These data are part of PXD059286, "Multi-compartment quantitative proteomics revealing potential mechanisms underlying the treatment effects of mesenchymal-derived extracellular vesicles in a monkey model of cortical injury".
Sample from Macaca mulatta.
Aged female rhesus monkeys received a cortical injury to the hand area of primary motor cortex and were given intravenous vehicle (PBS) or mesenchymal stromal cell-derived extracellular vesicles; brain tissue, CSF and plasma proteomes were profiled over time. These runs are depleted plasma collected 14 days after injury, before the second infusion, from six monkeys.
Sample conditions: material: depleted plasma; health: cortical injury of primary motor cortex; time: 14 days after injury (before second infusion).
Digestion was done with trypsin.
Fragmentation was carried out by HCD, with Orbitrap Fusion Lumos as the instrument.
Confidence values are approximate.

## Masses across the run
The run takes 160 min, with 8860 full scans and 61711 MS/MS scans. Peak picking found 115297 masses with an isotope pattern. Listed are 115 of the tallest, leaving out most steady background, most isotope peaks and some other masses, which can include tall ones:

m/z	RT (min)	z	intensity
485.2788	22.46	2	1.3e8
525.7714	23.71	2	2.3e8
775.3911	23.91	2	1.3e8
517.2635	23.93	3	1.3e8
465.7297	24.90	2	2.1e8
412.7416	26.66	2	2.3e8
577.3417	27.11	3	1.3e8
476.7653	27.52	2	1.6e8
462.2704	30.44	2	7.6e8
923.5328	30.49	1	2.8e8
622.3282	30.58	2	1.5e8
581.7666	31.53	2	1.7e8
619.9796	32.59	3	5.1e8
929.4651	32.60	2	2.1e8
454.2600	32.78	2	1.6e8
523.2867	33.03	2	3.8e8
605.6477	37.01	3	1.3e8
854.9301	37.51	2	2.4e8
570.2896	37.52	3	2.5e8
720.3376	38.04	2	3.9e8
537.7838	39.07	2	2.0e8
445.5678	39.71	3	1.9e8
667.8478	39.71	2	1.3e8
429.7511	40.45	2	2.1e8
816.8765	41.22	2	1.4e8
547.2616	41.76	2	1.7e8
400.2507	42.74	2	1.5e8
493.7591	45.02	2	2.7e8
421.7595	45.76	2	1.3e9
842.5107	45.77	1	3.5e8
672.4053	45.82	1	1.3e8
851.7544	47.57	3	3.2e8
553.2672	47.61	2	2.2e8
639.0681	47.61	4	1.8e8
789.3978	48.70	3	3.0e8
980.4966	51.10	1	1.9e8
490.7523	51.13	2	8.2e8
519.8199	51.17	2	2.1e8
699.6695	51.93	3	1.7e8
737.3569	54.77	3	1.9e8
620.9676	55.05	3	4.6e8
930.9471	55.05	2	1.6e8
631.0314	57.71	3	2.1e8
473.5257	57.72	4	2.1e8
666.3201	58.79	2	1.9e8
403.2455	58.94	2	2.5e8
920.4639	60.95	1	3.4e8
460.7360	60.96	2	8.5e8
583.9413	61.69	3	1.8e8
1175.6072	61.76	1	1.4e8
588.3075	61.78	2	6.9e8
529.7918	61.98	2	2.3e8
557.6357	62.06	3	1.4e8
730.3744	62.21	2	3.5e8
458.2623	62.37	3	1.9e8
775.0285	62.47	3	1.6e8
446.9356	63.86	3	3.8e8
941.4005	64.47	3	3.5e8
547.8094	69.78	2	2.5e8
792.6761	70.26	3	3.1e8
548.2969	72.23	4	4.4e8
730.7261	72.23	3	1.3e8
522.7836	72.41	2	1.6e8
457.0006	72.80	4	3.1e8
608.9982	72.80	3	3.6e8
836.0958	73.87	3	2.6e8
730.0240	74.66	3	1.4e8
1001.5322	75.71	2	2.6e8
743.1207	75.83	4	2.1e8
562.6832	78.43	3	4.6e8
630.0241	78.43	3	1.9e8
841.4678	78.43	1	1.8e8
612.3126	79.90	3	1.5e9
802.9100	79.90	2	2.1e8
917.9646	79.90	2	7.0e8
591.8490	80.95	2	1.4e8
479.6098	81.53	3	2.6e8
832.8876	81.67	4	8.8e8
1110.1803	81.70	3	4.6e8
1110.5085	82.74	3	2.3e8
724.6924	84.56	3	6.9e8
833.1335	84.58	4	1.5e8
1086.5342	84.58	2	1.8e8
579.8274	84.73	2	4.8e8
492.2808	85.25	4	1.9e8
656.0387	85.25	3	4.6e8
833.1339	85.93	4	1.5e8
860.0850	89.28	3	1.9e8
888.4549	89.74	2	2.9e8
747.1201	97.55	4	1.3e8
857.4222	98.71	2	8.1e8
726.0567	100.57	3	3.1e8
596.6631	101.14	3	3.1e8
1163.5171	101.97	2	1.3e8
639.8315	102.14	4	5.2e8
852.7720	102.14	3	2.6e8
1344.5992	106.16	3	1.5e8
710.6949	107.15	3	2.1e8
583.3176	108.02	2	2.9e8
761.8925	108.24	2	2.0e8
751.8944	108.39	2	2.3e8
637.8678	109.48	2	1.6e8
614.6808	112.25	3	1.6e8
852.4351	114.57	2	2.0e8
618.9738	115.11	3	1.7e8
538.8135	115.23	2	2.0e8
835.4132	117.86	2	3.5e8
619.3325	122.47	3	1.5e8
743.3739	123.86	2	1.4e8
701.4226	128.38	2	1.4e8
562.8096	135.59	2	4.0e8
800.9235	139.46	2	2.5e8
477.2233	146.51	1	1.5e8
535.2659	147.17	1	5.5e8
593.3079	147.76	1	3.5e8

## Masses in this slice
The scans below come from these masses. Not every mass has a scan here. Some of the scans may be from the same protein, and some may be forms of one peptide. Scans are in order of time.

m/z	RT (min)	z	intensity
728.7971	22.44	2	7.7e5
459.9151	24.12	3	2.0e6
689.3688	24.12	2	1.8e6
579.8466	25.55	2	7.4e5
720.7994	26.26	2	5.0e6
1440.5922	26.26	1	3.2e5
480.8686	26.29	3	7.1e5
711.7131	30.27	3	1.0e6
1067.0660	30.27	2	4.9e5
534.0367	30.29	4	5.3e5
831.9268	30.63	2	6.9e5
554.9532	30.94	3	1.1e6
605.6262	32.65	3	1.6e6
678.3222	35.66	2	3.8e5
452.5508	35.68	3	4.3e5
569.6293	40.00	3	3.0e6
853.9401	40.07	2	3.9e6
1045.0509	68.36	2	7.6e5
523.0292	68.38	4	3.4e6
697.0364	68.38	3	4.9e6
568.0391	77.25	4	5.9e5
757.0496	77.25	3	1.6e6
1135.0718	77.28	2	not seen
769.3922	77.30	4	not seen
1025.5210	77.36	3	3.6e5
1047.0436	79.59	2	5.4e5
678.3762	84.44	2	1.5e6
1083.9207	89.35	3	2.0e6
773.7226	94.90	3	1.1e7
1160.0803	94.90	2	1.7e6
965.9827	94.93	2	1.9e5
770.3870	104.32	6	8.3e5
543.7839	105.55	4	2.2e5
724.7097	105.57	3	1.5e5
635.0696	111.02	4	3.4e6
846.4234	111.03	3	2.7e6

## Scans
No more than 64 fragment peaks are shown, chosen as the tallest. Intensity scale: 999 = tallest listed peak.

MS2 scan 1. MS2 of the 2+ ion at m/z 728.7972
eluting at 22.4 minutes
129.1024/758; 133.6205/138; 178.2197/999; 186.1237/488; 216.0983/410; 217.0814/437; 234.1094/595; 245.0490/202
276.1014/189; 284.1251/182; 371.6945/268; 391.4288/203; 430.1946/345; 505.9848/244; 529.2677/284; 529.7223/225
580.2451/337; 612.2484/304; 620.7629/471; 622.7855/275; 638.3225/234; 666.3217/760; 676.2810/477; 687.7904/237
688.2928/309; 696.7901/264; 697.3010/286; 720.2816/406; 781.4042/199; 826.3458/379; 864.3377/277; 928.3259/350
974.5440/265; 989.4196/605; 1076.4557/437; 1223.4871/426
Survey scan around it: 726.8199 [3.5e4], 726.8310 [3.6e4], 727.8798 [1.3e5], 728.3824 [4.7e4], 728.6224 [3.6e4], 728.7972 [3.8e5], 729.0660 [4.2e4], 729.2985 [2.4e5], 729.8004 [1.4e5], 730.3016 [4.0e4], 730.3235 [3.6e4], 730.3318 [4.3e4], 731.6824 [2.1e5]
Proposed sequence: GKEDVHC(cam)YSM(ox)QS [firm]
Fragment assignments: 186.12 b2 | 216.10 y2-H2O | 217.08 y2-NH3 | 234.11 y2 | 276.10 internal M(ox)Q | 430.19 b4 | 529.27 b5 | 529.72 b9-H2O^2+ | 612.25 b10^2+ | 666.32 b6 | 676.28 b11^2+ | 720.28 prec-NH3^2+ | 826.35 b7 | 864.34 y7-CH4SO | 928.33 y7 | 989.42 b8 | 1076.46 b9 | 1223.49 b10

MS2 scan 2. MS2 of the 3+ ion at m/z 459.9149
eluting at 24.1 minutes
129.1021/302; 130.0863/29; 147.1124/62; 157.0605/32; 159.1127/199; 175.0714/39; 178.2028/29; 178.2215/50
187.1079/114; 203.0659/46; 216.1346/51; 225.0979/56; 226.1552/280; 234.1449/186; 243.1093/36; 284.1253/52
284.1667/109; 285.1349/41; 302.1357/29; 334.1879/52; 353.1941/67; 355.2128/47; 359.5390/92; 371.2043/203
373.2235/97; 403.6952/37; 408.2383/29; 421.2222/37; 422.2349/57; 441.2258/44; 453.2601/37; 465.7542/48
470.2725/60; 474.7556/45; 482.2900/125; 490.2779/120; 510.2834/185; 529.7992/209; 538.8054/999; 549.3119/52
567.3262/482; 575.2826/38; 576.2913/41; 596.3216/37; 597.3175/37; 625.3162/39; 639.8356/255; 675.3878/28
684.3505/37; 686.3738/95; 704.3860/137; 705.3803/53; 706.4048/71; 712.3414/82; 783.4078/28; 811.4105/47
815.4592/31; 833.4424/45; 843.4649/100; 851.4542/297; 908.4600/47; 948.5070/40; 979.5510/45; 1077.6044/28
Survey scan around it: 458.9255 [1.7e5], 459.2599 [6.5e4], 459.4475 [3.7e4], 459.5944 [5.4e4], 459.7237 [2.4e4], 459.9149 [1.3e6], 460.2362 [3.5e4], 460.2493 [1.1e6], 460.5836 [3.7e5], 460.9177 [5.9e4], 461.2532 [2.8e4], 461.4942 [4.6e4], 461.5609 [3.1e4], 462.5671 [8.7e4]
Proposed sequence: VSDPKFHPVHSK [firm]
Fragment assignments: 129.10 y1-H2O | 130.09 y1-NH3 | 147.11 y1 | 159.11 a2 | 175.07 internal SD-CO | 187.11 b2 | 203.07 internal SD | 216.13 y2-H2O | 225.10 internal HS | 226.16 internal PK | 234.14 y2 | 284.13 b3-H2O | 284.17 y5^2+ | 285.13 internal FH | 302.14 b3 | 334.19 internal HPV | 353.19 y3-H2O | 359.54 y9^3+ | 371.20 y3 | 373.22 internal PKF | 421.22 internal PVHS | 470.27 y4 | 490.28 y8^2+ | 510.28 internal PKFH | 529.80 y9-H2O^2+ | 538.81 y9^2+ | 549.31 y5-H2O | 567.33 y5 | 596.32 y10^2+ | 639.84 y11^2+ | 686.37 y6-H2O | 704.39 y6 | 706.40 internal PKFHPV | 811.41 b7 | 833.44 y7-H2O | 851.45 y7 | 908.46 b8 | 979.55 y8

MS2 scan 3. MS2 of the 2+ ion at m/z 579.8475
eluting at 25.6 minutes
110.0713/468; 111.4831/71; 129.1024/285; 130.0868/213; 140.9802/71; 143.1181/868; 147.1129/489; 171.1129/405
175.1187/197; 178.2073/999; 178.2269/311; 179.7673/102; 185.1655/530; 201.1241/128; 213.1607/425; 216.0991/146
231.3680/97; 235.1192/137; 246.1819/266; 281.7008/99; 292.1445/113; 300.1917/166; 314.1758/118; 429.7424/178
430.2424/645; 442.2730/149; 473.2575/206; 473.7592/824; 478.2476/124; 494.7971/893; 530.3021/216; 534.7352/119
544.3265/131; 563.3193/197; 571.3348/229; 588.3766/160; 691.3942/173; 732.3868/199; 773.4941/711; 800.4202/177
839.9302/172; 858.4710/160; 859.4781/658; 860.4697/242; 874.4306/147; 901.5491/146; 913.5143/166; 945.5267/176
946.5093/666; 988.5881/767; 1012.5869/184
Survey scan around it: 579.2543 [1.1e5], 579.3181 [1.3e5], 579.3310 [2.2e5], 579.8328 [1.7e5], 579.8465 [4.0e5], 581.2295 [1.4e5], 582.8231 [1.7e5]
Proposed sequence: AVSQGKTAGLVK [firm]
Fragment assignments: 129.10 y1-H2O | 130.09 y1-NH3 | 143.12 a2 | 147.11 y1 | 171.11 b2 | 246.18 y2 | 442.27 y9-H2O^2+ | 494.80 y10^2+ | 544.33 y11^2+ | 571.33 prec-NH3^2+ | 588.38 y6 | 773.49 y8 | 800.42 b9 | 901.55 y9 | 913.51 b10 | 988.59 y10 | 1012.59 b11

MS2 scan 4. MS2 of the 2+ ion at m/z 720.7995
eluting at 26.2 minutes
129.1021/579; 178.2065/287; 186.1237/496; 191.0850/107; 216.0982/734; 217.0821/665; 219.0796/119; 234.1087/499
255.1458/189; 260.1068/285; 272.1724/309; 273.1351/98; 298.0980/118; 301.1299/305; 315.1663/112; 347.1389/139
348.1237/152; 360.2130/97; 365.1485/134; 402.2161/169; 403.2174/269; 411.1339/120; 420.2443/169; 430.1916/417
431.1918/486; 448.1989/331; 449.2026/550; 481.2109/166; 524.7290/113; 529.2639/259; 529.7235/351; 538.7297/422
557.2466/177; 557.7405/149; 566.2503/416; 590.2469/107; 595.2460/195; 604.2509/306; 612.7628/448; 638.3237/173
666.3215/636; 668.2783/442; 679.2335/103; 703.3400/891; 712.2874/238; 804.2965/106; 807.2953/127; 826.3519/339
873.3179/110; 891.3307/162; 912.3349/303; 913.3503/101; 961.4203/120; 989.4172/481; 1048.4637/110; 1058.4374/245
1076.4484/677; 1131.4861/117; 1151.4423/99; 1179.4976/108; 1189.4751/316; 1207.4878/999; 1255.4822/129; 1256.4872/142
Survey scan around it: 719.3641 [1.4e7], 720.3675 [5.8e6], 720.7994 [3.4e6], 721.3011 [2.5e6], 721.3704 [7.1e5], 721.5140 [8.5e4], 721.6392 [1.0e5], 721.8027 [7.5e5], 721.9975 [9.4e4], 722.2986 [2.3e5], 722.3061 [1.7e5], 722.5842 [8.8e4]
Against scan 1, the neutral mass is about 16.00 Da lighter. The peaks in common include scan 1's b2, b4, b5, b6, b7, b8, b9 and y2. Moved by the same mass, divided by the ion's charge: that scan's b10 to 1207.49, b10^2+ to 604.25, b11^2+ to 668.28, y7 to 912.33.
Proposed sequence: GKEDVHC(cam)YSMQS [firm]
Fragment assignments: 186.12 b2 | 191.09 internal SM-CO | 216.10 y2-H2O | 217.08 y2-NH3 | 219.08 internal SM | 234.11 y2 | 260.11 internal MQ | 298.10 internal HC(cam) | 315.17 b3 | 347.14 y3-H2O | 348.12 y3-NH3 | 365.15 y3 | 411.13 internal C(cam)YS | 430.19 b4 | 529.26 b5 | 529.72 b9-H2O^2+ | 538.73 b9^2+ | 595.25 b10-H2O^2+ | 604.25 b10^2+ | 638.32 a6 | 666.32 b6 | 668.28 b11^2+ | 712.29 prec-NH3^2+ | 826.35 b7 | 912.33 y7 | 961.42 a8 | 989.42 b8 | 1058.44 b9-H2O | 1076.45 b9 | 1179.50 a10 | 1189.48 b10-H2O | 1207.49 b10 | 1255.48 y10 | 1256.49 y10 13C

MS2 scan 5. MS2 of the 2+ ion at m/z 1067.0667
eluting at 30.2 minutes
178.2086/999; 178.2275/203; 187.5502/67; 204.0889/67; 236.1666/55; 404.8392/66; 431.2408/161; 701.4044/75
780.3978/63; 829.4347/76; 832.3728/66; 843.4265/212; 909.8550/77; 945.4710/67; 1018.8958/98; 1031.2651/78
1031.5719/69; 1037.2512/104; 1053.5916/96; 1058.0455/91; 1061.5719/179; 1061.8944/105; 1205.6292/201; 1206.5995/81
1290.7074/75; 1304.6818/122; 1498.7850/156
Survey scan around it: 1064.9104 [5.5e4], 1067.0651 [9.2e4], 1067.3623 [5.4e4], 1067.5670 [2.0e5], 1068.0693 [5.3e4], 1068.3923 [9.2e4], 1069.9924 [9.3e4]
Proposed sequence: SFSGKKGHVSFKPSLDQQR [good]
Fragment assignments: 431.24 y3 | 829.43 b8 | 843.43 y7 | 1058.05 prec-H2O^2+ | 1205.63 y10 | 1290.71 b12 | 1304.68 y11 | 1498.79 y13

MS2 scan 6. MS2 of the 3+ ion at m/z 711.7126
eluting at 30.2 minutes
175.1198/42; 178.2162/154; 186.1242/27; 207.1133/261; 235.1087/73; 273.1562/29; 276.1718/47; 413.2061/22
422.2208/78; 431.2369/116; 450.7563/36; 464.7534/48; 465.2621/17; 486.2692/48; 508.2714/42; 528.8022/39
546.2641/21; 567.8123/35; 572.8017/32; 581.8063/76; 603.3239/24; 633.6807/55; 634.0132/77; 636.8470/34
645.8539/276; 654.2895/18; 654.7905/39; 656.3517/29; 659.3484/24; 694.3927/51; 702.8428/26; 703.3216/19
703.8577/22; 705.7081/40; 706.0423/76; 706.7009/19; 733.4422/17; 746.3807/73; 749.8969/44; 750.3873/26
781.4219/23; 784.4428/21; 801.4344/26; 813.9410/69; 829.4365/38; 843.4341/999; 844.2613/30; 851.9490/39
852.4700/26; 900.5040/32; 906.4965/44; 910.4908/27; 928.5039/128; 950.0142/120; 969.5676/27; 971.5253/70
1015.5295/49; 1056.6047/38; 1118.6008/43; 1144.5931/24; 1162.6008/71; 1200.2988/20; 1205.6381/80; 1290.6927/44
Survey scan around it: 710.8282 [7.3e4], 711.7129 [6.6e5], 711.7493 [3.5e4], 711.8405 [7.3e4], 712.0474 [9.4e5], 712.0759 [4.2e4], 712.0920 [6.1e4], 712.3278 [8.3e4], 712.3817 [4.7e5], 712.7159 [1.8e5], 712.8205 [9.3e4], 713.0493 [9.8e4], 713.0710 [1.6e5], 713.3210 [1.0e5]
The same neutral mass as scan 5, in a different charge state and at about the same time. The peaks in common include scan 5's b8, b12, y3, y7 and y10.
Proposed sequence: SFSGKKGHVSFKPSLDQQR [firm]
Fragment assignments: 175.12 y1 | 186.12 internal GK | 207.11 a2 | 235.11 b2 | 273.16 internal SGK | 276.17 internal FK | 413.21 internal PSLD | 422.22 y7^2+ | 431.24 y3 | 464.75 b9^2+ | 486.27 y8^2+ | 508.27 b10^2+ | 546.26 y4 | 572.80 b11-H2O^2+ | 581.81 b11^2+ | 603.32 y10^2+ | 633.68 y17^3+ | 634.01 y17^3+ 13C | 636.85 b12-H2O^2+ | 645.85 b12^2+ | 659.35 y5 | 705.71 prec-H2O^3+ | 706.04 prec-NH3^3+ | 746.38 y6 | 749.90 y13^2+ | 801.43 a8 | 813.94 y14^2+ | 829.44 b8 | 843.43 y7 | 851.95 b16^2+ | 900.50 a9 | 906.50 y16^2+ | 910.49 b9-H2O | 928.50 b9 | 950.01 y17^2+ | 971.53 y8 | 1015.53 b10 | 1118.60 y9 | 1144.59 b11-H2O | 1162.60 b11 | 1205.64 y10 | 1290.69 b12

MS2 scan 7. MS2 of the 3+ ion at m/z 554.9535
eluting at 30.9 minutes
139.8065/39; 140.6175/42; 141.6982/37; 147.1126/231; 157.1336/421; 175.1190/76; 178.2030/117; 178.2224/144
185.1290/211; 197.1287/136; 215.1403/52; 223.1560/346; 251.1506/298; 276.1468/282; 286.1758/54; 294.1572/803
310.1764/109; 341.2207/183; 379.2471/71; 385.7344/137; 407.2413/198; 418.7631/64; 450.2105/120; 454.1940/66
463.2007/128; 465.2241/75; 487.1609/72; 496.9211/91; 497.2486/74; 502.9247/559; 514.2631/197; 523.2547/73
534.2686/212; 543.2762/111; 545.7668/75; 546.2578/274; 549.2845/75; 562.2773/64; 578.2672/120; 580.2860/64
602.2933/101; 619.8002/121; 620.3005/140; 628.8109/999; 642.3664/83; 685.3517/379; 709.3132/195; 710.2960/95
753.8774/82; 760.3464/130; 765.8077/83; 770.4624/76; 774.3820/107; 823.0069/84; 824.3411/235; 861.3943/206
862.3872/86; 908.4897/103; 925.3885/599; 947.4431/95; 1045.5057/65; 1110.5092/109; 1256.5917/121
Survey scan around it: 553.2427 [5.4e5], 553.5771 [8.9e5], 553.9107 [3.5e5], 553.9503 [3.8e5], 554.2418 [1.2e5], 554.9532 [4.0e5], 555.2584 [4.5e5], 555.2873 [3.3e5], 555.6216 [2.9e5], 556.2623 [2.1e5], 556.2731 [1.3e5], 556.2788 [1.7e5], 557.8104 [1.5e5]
Proposed sequence: GVHIPNC(cam)DKKGFYK [firm]
Fragment assignments: 147.11 y1 | 223.16 internal HI-CO | 251.15 internal HI | 276.15 b3-H2O | 294.16 b3 | 310.18 y2 | 379.25 a4 | 385.73 y6^2+ | 407.24 b4 | 487.16 internal PNC(cam)D | 497.25 y4-NH3 | 502.92 y12^3+ | 514.26 y4 | 523.25 y8^2+ | 549.28 prec-NH3^3+ | 580.29 y9^2+ | 619.80 y10-H2O^2+ | 620.30 y10-NH3^2+ | 628.81 y10^2+ | 642.37 y5 | 685.35 y11^2+ | 753.88 y12^2+ | 760.35 b7-H2O | 770.46 y6 | 1045.51 y8 | 1256.59 y10
Probably mixed in: ALTDM(ox)QQMR, charge 2, m/z 555.26; its peaks: 175.12 y1 | 185.13 b2 | 286.18 b3 | 562.28 y4 | 709.31 y5 | 824.34 y6 | 925.39 y7

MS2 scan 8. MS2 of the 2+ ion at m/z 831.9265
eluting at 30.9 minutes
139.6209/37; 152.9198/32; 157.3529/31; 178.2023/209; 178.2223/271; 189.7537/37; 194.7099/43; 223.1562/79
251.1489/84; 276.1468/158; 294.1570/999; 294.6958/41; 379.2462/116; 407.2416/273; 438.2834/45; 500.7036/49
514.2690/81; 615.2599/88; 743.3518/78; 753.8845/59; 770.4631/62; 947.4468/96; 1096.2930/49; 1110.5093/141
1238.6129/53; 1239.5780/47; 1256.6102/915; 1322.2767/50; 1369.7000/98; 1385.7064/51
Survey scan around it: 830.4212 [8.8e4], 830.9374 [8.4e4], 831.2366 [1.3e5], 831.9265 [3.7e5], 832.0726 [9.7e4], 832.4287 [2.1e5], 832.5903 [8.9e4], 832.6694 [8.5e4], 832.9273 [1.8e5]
The same neutral mass as scan 7, in a different charge state and at about the same time. Recurring here: that scan's b3, b4, y4, y6, y10 and y12^2+.
Proposed sequence: GVHIPNC(cam)DKKGFYK [good]
Fragment assignments: 276.15 b3-H2O | 294.16 b3 | 379.25 a4 | 407.24 b4 | 514.27 y4 | 615.26 internal PNC(cam)DK | 743.35 internal PNC(cam)DKK | 753.88 y12^2+ | 770.46 y6 | 1238.61 y10-H2O | 1239.58 y10-NH3 | 1256.61 y10 | 1369.70 y11

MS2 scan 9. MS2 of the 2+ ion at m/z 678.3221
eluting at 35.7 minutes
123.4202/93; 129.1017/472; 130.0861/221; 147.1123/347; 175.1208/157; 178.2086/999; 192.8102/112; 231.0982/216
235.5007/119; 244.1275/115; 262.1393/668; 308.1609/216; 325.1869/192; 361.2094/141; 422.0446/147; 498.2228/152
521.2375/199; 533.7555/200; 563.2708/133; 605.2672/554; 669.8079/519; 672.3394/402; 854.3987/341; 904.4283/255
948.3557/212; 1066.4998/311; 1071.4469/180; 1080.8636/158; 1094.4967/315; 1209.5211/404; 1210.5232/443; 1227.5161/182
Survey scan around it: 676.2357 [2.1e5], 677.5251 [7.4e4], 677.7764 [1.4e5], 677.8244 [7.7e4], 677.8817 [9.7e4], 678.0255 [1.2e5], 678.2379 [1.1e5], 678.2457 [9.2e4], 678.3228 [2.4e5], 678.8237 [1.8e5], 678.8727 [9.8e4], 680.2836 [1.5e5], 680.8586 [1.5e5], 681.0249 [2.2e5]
Proposed sequence: KRGFC(cam)WC(cam)VDK [firm]
Fragment assignments: 129.10 y1-H2O | 130.09 y1-NH3 | 147.11 y1 | 244.13 y2-H2O | 262.14 y2 | 361.21 y3 | 498.22 b7^2+ | 521.24 y4 | 605.27 b9^2+ | 669.81 prec-NH3^2+ | 1066.50 a8 | 1071.45 y8 | 1094.50 b8 | 1209.52 b9 | 1210.52 y9-NH3 | 1227.52 y9

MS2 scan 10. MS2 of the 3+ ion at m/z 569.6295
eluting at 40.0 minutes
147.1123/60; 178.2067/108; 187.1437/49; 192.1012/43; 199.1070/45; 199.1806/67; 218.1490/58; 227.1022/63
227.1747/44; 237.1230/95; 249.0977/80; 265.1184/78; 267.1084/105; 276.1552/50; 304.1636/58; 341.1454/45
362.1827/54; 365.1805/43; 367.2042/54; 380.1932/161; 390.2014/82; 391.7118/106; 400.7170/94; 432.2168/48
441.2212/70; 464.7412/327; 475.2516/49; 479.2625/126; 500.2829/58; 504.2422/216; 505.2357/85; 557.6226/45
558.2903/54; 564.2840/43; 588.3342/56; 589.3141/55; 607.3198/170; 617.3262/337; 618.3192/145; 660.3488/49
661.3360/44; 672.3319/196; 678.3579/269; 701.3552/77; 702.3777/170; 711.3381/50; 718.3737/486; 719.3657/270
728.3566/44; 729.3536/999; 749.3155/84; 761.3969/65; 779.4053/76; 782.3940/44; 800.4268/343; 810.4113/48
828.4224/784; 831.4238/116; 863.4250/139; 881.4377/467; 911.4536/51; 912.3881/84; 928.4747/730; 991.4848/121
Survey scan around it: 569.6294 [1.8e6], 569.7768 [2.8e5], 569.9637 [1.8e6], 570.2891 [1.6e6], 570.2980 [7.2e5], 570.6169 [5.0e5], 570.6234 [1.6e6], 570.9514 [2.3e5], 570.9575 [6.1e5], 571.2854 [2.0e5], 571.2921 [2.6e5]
Proposed sequence: EHLVQATPENLQEAK [firm]
Fragment assignments: 147.11 y1 | 218.15 y2 | 249.10 b2-H2O | 267.11 b2 | 304.16 b5^2+ | 341.15 internal PEN | 362.18 b3-H2O | 380.19 b3 | 464.74 y8^2+ | 475.25 y4 | 479.26 b4 | 588.33 y5 | 589.31 b5-H2O | 607.32 b5 | 660.35 b6-H2O | 661.34 b6-NH3 | 672.33 b12-NH3^2+ | 678.36 b6 | 702.38 y6 | 761.40 b7-H2O | 779.41 b7 | 831.42 y7 | 911.45 y8-NH3 | 928.47 y8
Probably mixed in: LRTEGDGVYTLNNEK, charge 3, m/z 570.29; its peaks: 276.16 y2 | 390.20 y3 | 500.28 b4 | 504.24 y4 | 617.33 y5 | 718.37 y6 | 729.35 b7 | 828.42 b8 | 881.44 y7 | 991.48 b9

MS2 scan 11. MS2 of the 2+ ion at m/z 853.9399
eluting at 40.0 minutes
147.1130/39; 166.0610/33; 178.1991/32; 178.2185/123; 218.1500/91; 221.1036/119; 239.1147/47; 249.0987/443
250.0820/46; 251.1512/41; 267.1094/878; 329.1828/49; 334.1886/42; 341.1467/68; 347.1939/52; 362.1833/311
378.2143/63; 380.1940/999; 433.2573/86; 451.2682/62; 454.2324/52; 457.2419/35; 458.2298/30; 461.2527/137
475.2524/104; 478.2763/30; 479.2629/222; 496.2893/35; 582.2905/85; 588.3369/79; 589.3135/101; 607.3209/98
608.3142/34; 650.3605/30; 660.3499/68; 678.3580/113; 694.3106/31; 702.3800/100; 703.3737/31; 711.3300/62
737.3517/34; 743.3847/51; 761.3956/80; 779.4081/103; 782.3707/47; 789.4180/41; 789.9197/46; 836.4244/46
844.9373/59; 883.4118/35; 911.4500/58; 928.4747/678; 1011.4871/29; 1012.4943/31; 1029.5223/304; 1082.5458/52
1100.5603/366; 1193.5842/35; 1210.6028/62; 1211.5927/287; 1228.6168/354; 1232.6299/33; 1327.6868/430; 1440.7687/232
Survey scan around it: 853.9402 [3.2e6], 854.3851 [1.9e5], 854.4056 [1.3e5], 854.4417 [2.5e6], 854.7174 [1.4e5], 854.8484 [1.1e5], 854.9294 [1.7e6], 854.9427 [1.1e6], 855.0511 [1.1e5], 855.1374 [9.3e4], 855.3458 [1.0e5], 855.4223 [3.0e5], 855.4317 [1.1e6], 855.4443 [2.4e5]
Same neutral mass as scan 10, in a different charge state and at about the same time. The peaks in common include that scan's b6, b7, y1, y2, y4, y5, y6 and y8.
Proposed sequence: EHLVQATPENLQEAK [firm]
Fragment assignments: 147.11 y1 | 218.15 y2 | 239.11 a2 | 249.10 b2-H2O | 251.15 internal HL | 267.11 b2 | 329.18 y3-H2O | 341.15 internal PEN | 347.19 y3 | 362.18 b3-H2O | 380.19 b3 | 451.27 a4 | 454.23 internal PENL | 457.24 y4-H2O | 458.23 y4-NH3 | 461.25 b4-H2O | 475.25 y4 | 478.28 internal HLVQ | 479.26 b4 | 582.29 internal PENLQ | 588.34 y5 | 589.31 b5-H2O | 607.32 b5 | 650.36 a6 | 660.35 b6-H2O | 678.36 b6 | 702.38 y6 | 711.33 internal PENLQE | 761.40 b7-H2O | 779.41 b7 | 789.42 y14^2+ | 789.92 y14^2+ 13C | 844.94 prec-H2O^2+ | 911.45 y8-NH3 | 928.47 y8 | 1012.49 y9-NH3 | 1029.52 y9 | 1082.55 y10-H2O | 1100.56 y10 | 1210.60 y11-H2O | 1211.59 y11-NH3 | 1228.62 y11 | 1232.63 b11 | 1327.69 y12 | 1440.77 y13

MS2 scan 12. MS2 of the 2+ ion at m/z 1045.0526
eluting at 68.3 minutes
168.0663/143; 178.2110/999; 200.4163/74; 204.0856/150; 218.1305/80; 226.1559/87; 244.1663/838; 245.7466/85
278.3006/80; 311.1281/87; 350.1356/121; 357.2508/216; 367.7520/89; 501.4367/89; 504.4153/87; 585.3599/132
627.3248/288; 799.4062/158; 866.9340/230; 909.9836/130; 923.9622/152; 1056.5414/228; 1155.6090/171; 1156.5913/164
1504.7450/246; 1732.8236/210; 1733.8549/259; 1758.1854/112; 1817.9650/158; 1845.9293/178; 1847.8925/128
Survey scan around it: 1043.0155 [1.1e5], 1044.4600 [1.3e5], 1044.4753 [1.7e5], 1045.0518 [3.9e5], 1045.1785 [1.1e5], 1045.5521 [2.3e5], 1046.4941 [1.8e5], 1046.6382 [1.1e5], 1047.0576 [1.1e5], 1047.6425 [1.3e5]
Proposed sequence: AVNRADTAKEVSFDVELPK [good]
Fragment assignments: 226.16 y2-H2O | 244.17 y2 | 350.14 internal SFD | 357.25 y3 | 585.36 y5 | 627.32 b6 | 799.41 b8 | 866.93 b16^2+ | 1056.54 b10 | 1155.61 b11 | 1504.75 b14 | 1732.82 b16 | 1845.93 b17

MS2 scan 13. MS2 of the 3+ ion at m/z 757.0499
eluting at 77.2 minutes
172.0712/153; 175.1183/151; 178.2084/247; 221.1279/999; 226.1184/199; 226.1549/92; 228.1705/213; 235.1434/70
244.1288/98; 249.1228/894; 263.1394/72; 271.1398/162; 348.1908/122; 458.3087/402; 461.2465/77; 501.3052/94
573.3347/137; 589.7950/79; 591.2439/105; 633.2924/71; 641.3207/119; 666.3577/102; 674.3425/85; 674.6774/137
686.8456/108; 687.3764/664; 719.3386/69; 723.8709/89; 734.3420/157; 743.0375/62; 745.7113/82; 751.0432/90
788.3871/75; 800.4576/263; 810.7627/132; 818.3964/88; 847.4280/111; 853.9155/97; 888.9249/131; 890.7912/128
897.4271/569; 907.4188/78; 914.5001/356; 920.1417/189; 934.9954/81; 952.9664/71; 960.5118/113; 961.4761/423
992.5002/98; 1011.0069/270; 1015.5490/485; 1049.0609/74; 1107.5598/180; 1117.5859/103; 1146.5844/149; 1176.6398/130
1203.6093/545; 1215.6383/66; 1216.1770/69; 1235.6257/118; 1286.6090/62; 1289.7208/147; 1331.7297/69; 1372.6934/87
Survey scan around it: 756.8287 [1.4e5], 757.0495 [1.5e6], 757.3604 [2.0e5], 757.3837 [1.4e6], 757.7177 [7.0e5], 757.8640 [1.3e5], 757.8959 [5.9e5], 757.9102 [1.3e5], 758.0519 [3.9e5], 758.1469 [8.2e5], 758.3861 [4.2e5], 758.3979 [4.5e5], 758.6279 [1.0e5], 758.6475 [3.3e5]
Proposed sequence: TFVKSMEDKGMTNINDGLLR [firm]
Fragment assignments: 175.12 y1 | 221.13 a2 | 228.17 internal VK | 244.13 internal DK | 249.12 b2 | 348.19 b3 | 458.31 y4 | 573.33 y5 | 641.32 y17^3+ | 666.36 y12^2+ | 674.34 y18^3+ | 674.68 y18^3+ 13C | 687.38 y6 | 723.87 y13^2+ | 751.04 prec-H2O^3+ | 788.39 y14^2+ | 800.46 y7 | 853.92 y15^2+ | 897.43 y16^2+ | 914.50 y8 | 952.97 y17-NH3^2+ | 961.48 y17^2+ | 1011.01 y18^2+ | 1015.55 y9 | 1146.58 y10 | 1203.61 y11

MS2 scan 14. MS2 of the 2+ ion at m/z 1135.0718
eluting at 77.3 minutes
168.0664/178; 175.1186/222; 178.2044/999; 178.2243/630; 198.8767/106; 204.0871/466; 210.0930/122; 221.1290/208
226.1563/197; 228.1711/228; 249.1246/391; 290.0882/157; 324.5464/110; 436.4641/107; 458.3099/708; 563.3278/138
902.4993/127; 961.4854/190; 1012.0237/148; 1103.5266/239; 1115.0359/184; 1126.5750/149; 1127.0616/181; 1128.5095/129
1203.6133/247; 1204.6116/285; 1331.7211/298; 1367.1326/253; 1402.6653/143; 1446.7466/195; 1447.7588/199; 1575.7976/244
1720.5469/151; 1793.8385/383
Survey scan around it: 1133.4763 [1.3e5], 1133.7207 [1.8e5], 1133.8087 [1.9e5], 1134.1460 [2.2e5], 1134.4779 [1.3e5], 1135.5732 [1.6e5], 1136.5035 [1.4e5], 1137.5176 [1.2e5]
The same neutral mass as scan 13, in a different charge state and at about the same time. The peaks in common include that scan's b2, y1, y4, y11 and y17^2+.
Proposed sequence: TFVKSMEDKGMTNINDGLLR [firm]
Fragment assignments: 175.12 y1 | 221.13 a2 | 249.12 b2 | 458.31 y4 | 563.33 b5 | 961.49 y17^2+ | 1126.58 prec-NH3^2+ | 1203.61 y11 | 1204.61 y11 13C | 1331.72 y12 | 1446.75 y13 | 1447.76 y13 13C | 1575.80 y14 | 1793.84 y16

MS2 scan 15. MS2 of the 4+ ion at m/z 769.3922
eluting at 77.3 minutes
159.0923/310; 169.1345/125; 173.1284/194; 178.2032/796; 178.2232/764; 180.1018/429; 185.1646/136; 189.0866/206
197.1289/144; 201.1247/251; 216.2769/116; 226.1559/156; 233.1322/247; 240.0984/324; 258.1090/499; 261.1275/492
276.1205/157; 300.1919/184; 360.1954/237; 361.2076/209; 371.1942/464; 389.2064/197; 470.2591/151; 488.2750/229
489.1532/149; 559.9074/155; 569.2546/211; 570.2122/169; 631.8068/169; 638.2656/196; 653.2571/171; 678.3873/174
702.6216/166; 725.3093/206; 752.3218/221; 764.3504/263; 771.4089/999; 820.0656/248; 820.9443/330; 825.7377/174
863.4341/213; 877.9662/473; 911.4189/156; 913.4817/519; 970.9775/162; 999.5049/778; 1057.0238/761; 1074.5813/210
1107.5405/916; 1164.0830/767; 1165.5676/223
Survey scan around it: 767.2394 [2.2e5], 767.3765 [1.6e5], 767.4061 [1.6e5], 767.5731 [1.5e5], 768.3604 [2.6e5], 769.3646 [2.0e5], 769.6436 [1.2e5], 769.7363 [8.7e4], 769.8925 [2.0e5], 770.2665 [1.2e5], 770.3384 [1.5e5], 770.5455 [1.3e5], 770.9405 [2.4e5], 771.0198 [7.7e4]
Proposed sequence: STSIVIM(ox)LTDGDANVGESRPEKIQENVR [good]
Fragment assignments: 173.13 internal SI-CO | 189.09 b2 | 201.12 internal SI | 233.13 internal IM(ox)-CO | 258.11 b3-H2O | 261.13 internal IM(ox) | 276.12 b3 | 300.19 internal SIV | 360.20 internal VIM(ox) | 361.21 a4 | 371.19 b4-H2O | 389.21 b4 | 470.26 b5-H2O | 488.28 b5 | 771.41 y13^2+ | 820.94 y14^2+ | 877.97 y15^2+ | 913.48 y16^2+ | 999.50 y18^2+ | 1057.02 y19^2+ | 1107.54 y20^2+ | 1164.08 y21^2+

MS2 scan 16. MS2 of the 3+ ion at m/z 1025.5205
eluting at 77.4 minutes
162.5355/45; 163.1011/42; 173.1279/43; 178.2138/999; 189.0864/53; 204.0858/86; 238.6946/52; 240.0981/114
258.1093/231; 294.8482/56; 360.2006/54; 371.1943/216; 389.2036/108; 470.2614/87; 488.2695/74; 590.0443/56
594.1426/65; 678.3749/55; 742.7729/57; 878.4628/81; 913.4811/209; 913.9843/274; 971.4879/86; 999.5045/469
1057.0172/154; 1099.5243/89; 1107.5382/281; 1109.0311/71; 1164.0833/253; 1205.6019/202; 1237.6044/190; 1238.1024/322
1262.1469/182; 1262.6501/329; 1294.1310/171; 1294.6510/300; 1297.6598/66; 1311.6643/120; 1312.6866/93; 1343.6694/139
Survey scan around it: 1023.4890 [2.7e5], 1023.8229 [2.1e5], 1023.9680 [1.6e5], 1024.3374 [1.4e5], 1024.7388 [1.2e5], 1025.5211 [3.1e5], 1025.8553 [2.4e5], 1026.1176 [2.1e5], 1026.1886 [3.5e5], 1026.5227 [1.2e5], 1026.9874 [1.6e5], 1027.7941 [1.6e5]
Same neutral mass as scan 15, in a different charge state and at about the same time. Recurring here: scan 15's b2, b4, b5, y16^2+, y18^2+, y19^2+, y20^2+ and y21^2+.
Proposed sequence: STSIVIM(ox)LTDGDANVGESRPEKIQENVR [good]
Fragment assignments: 189.09 b2 | 258.11 b3-H2O | 371.19 b4-H2O | 389.20 b4 | 470.26 b5-H2O | 488.27 b5 | 678.37 y11^2+ | 913.48 y16^2+ | 913.98 y16^2+ 13C | 999.50 y18^2+ | 1057.02 y19^2+ | 1107.54 y20^2+ | 1164.08 y21^2+ | 1205.60 y22-CH4SO^2+ | 1237.60 y22^2+ | 1238.10 y22^2+ 13C | 1262.15 y23-CH4SO^2+ | 1262.65 y23-CH4SO^2+ 13C | 1294.13 y23^2+ | 1343.67 y24^2+

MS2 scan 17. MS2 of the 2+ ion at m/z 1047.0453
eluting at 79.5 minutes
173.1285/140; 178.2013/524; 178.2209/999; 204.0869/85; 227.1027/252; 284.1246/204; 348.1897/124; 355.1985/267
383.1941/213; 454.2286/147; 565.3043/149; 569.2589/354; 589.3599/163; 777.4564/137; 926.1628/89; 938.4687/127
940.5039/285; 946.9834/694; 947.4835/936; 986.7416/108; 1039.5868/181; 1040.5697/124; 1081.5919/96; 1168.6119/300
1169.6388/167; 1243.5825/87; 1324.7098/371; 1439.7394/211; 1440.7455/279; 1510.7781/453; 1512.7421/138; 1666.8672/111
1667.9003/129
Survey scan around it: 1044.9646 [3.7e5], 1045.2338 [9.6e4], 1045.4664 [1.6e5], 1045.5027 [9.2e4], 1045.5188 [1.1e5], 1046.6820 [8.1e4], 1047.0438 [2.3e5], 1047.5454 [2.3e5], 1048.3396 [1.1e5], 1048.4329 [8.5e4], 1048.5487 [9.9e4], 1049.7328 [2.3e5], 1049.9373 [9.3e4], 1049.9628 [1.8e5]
Proposed sequence: SLPEGVAN(deam)GVEVYSTKINSK [firm]
Fragment assignments: 173.13 a2 | 284.12 internal PEG | 348.19 y3 | 383.19 internal PEGV | 454.23 internal PEGVA | 565.30 b6-H2O | 569.26 internal PEGVAN(deam) | 589.36 y5 | 777.46 y7 | 938.47 y18-NH3^2+ | 940.50 y8 | 946.98 y18^2+ | 947.48 y18^2+ 13C | 1039.59 y9 | 1168.61 y10 | 1324.71 y12 | 1439.74 y13 | 1440.75 y13 13C | 1510.78 y14 | 1666.87 y16

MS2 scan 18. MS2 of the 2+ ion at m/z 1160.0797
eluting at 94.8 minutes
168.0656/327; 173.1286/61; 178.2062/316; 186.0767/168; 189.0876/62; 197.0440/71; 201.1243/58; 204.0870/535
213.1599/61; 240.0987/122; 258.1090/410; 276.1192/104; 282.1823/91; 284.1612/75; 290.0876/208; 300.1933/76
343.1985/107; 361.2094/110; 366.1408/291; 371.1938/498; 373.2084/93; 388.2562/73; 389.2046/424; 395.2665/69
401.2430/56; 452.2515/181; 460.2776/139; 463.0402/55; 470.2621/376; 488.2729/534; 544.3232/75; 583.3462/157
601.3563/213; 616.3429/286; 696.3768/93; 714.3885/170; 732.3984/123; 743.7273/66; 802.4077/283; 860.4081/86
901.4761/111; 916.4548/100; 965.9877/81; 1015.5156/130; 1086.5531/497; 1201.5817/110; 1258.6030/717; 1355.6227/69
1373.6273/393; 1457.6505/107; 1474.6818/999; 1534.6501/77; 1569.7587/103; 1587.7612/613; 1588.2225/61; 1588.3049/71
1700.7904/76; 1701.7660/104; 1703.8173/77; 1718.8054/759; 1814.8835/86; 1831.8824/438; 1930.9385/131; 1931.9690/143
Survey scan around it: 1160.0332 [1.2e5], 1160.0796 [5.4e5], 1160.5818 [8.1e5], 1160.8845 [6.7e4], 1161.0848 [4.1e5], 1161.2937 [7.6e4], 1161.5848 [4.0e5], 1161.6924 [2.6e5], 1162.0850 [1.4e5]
Compared with scan 16, the neutral mass is about 755.39 Da lighter. Shared peaks include that scan's b2, b4 and b5. Shifted by that mass, divided by the ion's charge: scan 16's y23^2+ to 916.45 (y17^2+ here), y24^2+ to 965.99 (y18^2+ here).
Proposed sequence: STSIVIMLTDGDANVGESRPEK [firm]
Fragment assignments: 173.13 internal SI-CO | 189.09 b2 | 201.12 internal SI | 213.16 internal IV | 258.11 b3-H2O | 276.12 b3 | 282.18 internal SIV-H2O | 300.19 internal SIV | 361.21 a4 | 371.19 b4-H2O | 373.21 y3 | 389.20 b4 | 401.24 internal TSIV | 460.28 a5 | 470.26 b5-H2O | 488.27 b5 | 583.35 b6-H2O | 601.36 b6 | 616.34 y5 | 714.39 b7-H2O | 732.40 b7 | 802.41 y7 | 901.48 y8 | 916.45 y17^2+ | 965.99 y18^2+ | 1015.52 y9 | 1086.55 y10 | 1201.58 y11 | 1258.60 y12 | 1355.62 y13-H2O | 1373.63 y13 | 1457.65 y14-NH3 | 1474.68 y14 | 1569.76 y15-H2O | 1587.76 y15 | 1700.79 y16-H2O | 1701.77 y16-NH3 | 1703.82 b17 | 1718.81 y16 | 1831.88 y17 | 1930.94 y18

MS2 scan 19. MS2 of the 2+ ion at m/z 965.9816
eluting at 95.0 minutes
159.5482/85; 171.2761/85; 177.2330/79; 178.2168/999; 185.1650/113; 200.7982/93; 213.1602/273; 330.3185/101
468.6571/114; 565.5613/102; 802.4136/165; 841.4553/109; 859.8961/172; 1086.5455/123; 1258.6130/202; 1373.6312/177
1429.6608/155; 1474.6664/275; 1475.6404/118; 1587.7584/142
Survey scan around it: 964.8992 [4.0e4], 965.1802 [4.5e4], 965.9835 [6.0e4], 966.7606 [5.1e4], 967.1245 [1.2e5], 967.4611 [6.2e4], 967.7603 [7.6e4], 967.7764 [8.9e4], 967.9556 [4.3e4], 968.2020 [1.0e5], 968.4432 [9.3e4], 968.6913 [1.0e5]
Relative to scan 18, this peptide measures about 388.20 Da lighter. Recurring here: that scan's y7, y10, y12, y13, y14 and y15. Shifted by that mass: scan 18's b6 to 213.16 (b2 here).
Proposed sequence: VIMLTDGDANVGESRPEK [good]
Fragment assignments: 185.17 a2 | 213.16 b2 | 802.41 y7 | 859.90 y16^2+ | 1086.55 y10 | 1258.61 y12 | 1373.63 y13 | 1474.67 y14 | 1587.76 y15

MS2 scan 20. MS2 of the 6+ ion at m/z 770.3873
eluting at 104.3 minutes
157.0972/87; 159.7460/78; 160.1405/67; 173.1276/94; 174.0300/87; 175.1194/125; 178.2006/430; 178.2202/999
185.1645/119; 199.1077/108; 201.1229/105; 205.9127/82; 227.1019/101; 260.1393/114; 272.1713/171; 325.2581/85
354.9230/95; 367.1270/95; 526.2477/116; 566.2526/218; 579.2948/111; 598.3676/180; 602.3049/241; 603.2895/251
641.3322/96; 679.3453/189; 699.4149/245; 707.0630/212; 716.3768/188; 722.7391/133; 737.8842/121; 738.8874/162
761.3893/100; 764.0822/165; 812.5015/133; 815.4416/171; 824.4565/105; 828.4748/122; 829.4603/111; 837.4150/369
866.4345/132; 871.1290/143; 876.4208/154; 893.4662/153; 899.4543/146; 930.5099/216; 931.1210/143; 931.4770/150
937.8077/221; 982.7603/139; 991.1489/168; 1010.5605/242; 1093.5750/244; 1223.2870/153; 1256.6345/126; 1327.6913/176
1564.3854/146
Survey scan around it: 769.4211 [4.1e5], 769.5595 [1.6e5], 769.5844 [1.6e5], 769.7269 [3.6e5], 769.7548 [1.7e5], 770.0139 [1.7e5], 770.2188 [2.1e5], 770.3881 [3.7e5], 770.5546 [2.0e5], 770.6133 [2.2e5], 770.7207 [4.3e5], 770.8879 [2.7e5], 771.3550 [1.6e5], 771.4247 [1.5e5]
Proposed sequence: unassigned

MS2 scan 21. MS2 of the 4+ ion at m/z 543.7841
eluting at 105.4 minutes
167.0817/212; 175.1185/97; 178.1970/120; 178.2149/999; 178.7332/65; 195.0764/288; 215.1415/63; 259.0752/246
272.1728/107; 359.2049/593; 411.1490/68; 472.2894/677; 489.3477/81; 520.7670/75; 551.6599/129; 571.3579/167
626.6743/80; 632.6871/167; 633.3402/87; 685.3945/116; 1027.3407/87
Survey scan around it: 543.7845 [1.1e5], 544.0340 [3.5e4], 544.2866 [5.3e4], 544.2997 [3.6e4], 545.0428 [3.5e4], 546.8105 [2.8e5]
Proposed sequence: EM(ox)EDTLNHLKFLNVLSPR [good]
Fragment assignments: 175.12 y1 | 215.14 internal TL | 259.08 b2-H2O | 272.17 y2 | 359.20 y3 | 472.29 y4 | 571.36 y5 | 632.69 y16^3+ | 685.39 y6

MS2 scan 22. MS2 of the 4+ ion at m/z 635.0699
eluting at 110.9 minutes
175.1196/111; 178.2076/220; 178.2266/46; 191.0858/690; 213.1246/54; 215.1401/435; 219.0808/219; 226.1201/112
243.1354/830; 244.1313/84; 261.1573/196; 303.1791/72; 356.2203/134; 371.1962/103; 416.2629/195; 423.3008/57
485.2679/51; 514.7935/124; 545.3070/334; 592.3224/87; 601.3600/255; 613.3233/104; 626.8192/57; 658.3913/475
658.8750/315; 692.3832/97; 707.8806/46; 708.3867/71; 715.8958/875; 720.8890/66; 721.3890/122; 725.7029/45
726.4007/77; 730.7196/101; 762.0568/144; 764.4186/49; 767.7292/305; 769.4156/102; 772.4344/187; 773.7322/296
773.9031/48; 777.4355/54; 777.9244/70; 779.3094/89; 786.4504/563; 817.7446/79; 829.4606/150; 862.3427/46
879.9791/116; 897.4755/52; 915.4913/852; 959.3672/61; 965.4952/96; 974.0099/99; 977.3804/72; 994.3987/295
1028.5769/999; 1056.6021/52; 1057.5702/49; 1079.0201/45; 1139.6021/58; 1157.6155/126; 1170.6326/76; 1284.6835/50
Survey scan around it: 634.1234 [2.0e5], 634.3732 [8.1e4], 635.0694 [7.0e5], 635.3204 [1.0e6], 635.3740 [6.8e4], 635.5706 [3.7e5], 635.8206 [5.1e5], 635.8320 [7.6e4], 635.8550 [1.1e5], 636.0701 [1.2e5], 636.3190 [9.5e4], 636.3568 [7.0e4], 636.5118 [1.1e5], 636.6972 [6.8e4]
Proposed sequence: SMEDKGMTNINDGLLRGISMLNK [firm]
Fragment assignments: 191.09 a2 | 219.08 b2 | 244.13 y2-NH3 | 261.16 y2 | 592.32 y5 | 601.36 y11^2+ | 658.88 y12^2+ | 692.38 y19^3+ | 715.90 y13^2+ | 730.72 y20^3+ | 772.43 y14^2+ | 773.73 y21^3+ | 779.31 b7 | 829.46 y15^2+ | 862.34 b8-H2O | 879.98 y16^2+ | 965.50 y18-NH3^2+ | 974.01 y18^2+ | 977.38 b9-NH3 | 994.40 b9

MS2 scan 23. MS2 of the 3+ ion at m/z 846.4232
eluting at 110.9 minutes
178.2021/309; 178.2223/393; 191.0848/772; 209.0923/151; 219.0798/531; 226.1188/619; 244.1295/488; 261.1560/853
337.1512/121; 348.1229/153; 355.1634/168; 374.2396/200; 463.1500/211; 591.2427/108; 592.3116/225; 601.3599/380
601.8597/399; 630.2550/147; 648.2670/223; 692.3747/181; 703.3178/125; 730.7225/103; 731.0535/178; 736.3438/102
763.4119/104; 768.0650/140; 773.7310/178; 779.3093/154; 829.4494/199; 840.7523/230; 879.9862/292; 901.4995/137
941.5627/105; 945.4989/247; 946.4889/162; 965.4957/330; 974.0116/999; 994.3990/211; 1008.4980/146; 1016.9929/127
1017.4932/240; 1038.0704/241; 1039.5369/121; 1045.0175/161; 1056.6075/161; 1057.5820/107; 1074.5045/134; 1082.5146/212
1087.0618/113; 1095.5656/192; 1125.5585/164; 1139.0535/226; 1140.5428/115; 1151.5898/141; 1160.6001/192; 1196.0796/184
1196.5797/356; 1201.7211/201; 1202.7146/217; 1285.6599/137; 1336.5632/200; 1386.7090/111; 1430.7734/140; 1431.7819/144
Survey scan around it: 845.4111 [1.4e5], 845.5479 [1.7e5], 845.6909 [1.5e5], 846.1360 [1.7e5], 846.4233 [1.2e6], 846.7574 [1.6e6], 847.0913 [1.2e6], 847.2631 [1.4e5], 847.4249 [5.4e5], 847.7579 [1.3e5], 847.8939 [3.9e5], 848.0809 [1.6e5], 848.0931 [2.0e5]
Same neutral mass as scan 22, in a different charge state and at about the same time. Shared peaks include scan 22's y2, y5, y11^2+, y15^2+, y16^2+, y18^2+, y20^3+ and y21^3+.
Proposed sequence: SMEDKGMTNINDGLLRGISMLNK [firm]
Fragment assignments: 191.08 a2 | 219.08 b2 | 244.13 y2-NH3 | 261.16 y2 | 348.12 b3 | 374.24 y3 | 463.15 b4 | 591.24 b5 | 592.31 y5 | 601.36 y11^2+ | 601.86 y11^2+ 13C | 630.26 b6-H2O | 648.27 b6 | 730.72 y20^3+ | 731.05 y20^3+ 13C | 773.73 y21^3+ | 779.31 b7 | 829.45 y15^2+ | 840.75 prec-NH3^3+ | 879.99 y16^2+ | 901.50 y8-NH3 | 945.50 y17^2+ | 965.50 y18-NH3^2+ | 974.01 y18^2+ | 994.40 b9 | 1016.99 b19^2+ | 1017.49 b19^2+ 13C | 1038.07 y19^2+ | 1082.51 b20^2+ | 1087.06 y20-NH3^2+ | 1095.57 y20^2+ | 1139.05 b21^2+ | 1151.59 y21-NH3^2+ | 1196.08 b22^2+ | 1196.58 b22^2+ 13C | 1201.72 y11 | 1202.71 y11 13C | 1336.56 b12 | 1430.77 y13 | 1431.78 y13 13C

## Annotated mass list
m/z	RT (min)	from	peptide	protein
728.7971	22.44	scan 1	GKEDVHC(cam)YSM(ox)QS	IGFBP3
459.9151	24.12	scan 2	VSDPKFHPVHSK	IGFBP3
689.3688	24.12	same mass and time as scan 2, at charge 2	VSDPKFHPVHSK	IGFBP3
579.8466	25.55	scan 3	AVSQGKTAGLVK	ITIH3
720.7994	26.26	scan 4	GKEDVHC(cam)YSMQS	IGFBP3
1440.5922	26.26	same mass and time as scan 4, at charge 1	GKEDVHC(cam)YSMQS	IGFBP3
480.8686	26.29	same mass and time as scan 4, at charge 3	GKEDVHC(cam)YSMQS	IGFBP3
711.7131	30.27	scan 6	SFSGKKGHVSFKPSLDQQR	ITIH3
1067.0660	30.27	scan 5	SFSGKKGHVSFKPSLDQQR	ITIH3
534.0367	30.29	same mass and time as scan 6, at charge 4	SFSGKKGHVSFKPSLDQQR	ITIH3
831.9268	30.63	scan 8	GVHIPNC(cam)DKKGFYK	IGFBP3
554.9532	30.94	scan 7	GVHIPNC(cam)DKKGFYK	IGFBP3
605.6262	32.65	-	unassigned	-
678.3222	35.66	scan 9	KRGFC(cam)WC(cam)VDK	IGFBP3
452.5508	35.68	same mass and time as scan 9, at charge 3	KRGFC(cam)WC(cam)VDK	IGFBP3
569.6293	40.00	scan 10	EHLVQATPENLQEAK	ITIH3
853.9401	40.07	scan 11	EHLVQATPENLQEAK	ITIH3
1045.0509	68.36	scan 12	AVNRADTAKEVSFDVELPK	ITIH3
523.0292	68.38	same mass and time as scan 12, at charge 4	AVNRADTAKEVSFDVELPK	ITIH3
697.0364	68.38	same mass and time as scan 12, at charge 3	AVNRADTAKEVSFDVELPK	ITIH3
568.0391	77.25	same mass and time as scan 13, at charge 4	TFVKSMEDKGMTNINDGLLR	ITIH3
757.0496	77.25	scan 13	TFVKSMEDKGMTNINDGLLR	ITIH3
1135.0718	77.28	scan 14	TFVKSMEDKGMTNINDGLLR	ITIH3
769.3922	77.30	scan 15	STSIVIM(ox)LTDGDANVGESRPEKIQENVR	ITIH3
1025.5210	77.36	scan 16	STSIVIM(ox)LTDGDANVGESRPEKIQENVR	ITIH3
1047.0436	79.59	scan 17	SLPEGVAN(deam)GVEVYSTKINSK	ITIH3
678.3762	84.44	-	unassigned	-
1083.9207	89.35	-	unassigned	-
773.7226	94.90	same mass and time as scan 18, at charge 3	STSIVIMLTDGDANVGESRPEK	ITIH3
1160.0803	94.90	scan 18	STSIVIMLTDGDANVGESRPEK	ITIH3
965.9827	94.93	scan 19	VIMLTDGDANVGESRPEK	ITIH3
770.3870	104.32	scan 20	unassigned	-
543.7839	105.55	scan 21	EM(ox)EDTLNHLKFLNVLSPR	IGFBP3
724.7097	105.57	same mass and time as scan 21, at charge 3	EM(ox)EDTLNHLKFLNVLSPR	IGFBP3
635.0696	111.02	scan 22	SMEDKGMTNINDGLLRGISMLNK	ITIH3
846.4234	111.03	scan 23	SMEDKGMTNINDGLLRGISMLNK	ITIH3

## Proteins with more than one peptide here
- Scans 1, 2, 4, 7, 8, 9 and 21: 5 peptides of Insulin-like growth factor-binding protein 3 (IGFBP3, I0FH47). These scans cover residues 160-171, 216-247, 258-267 and 279-290 of its 291 residues.
- Scans 3, 5, 6, 10, 11, 12, 13, 14, 15, 16, 17, 18, 19, 22 and 23: 10 peptides of Inter-alpha-trypsin inhibitor heavy chain H3 (ITIH3, F7GAT4). These scans cover residues 34-53, 67-85, 118-129, 216-234, 334-375 and 386-413 of its 891 residues.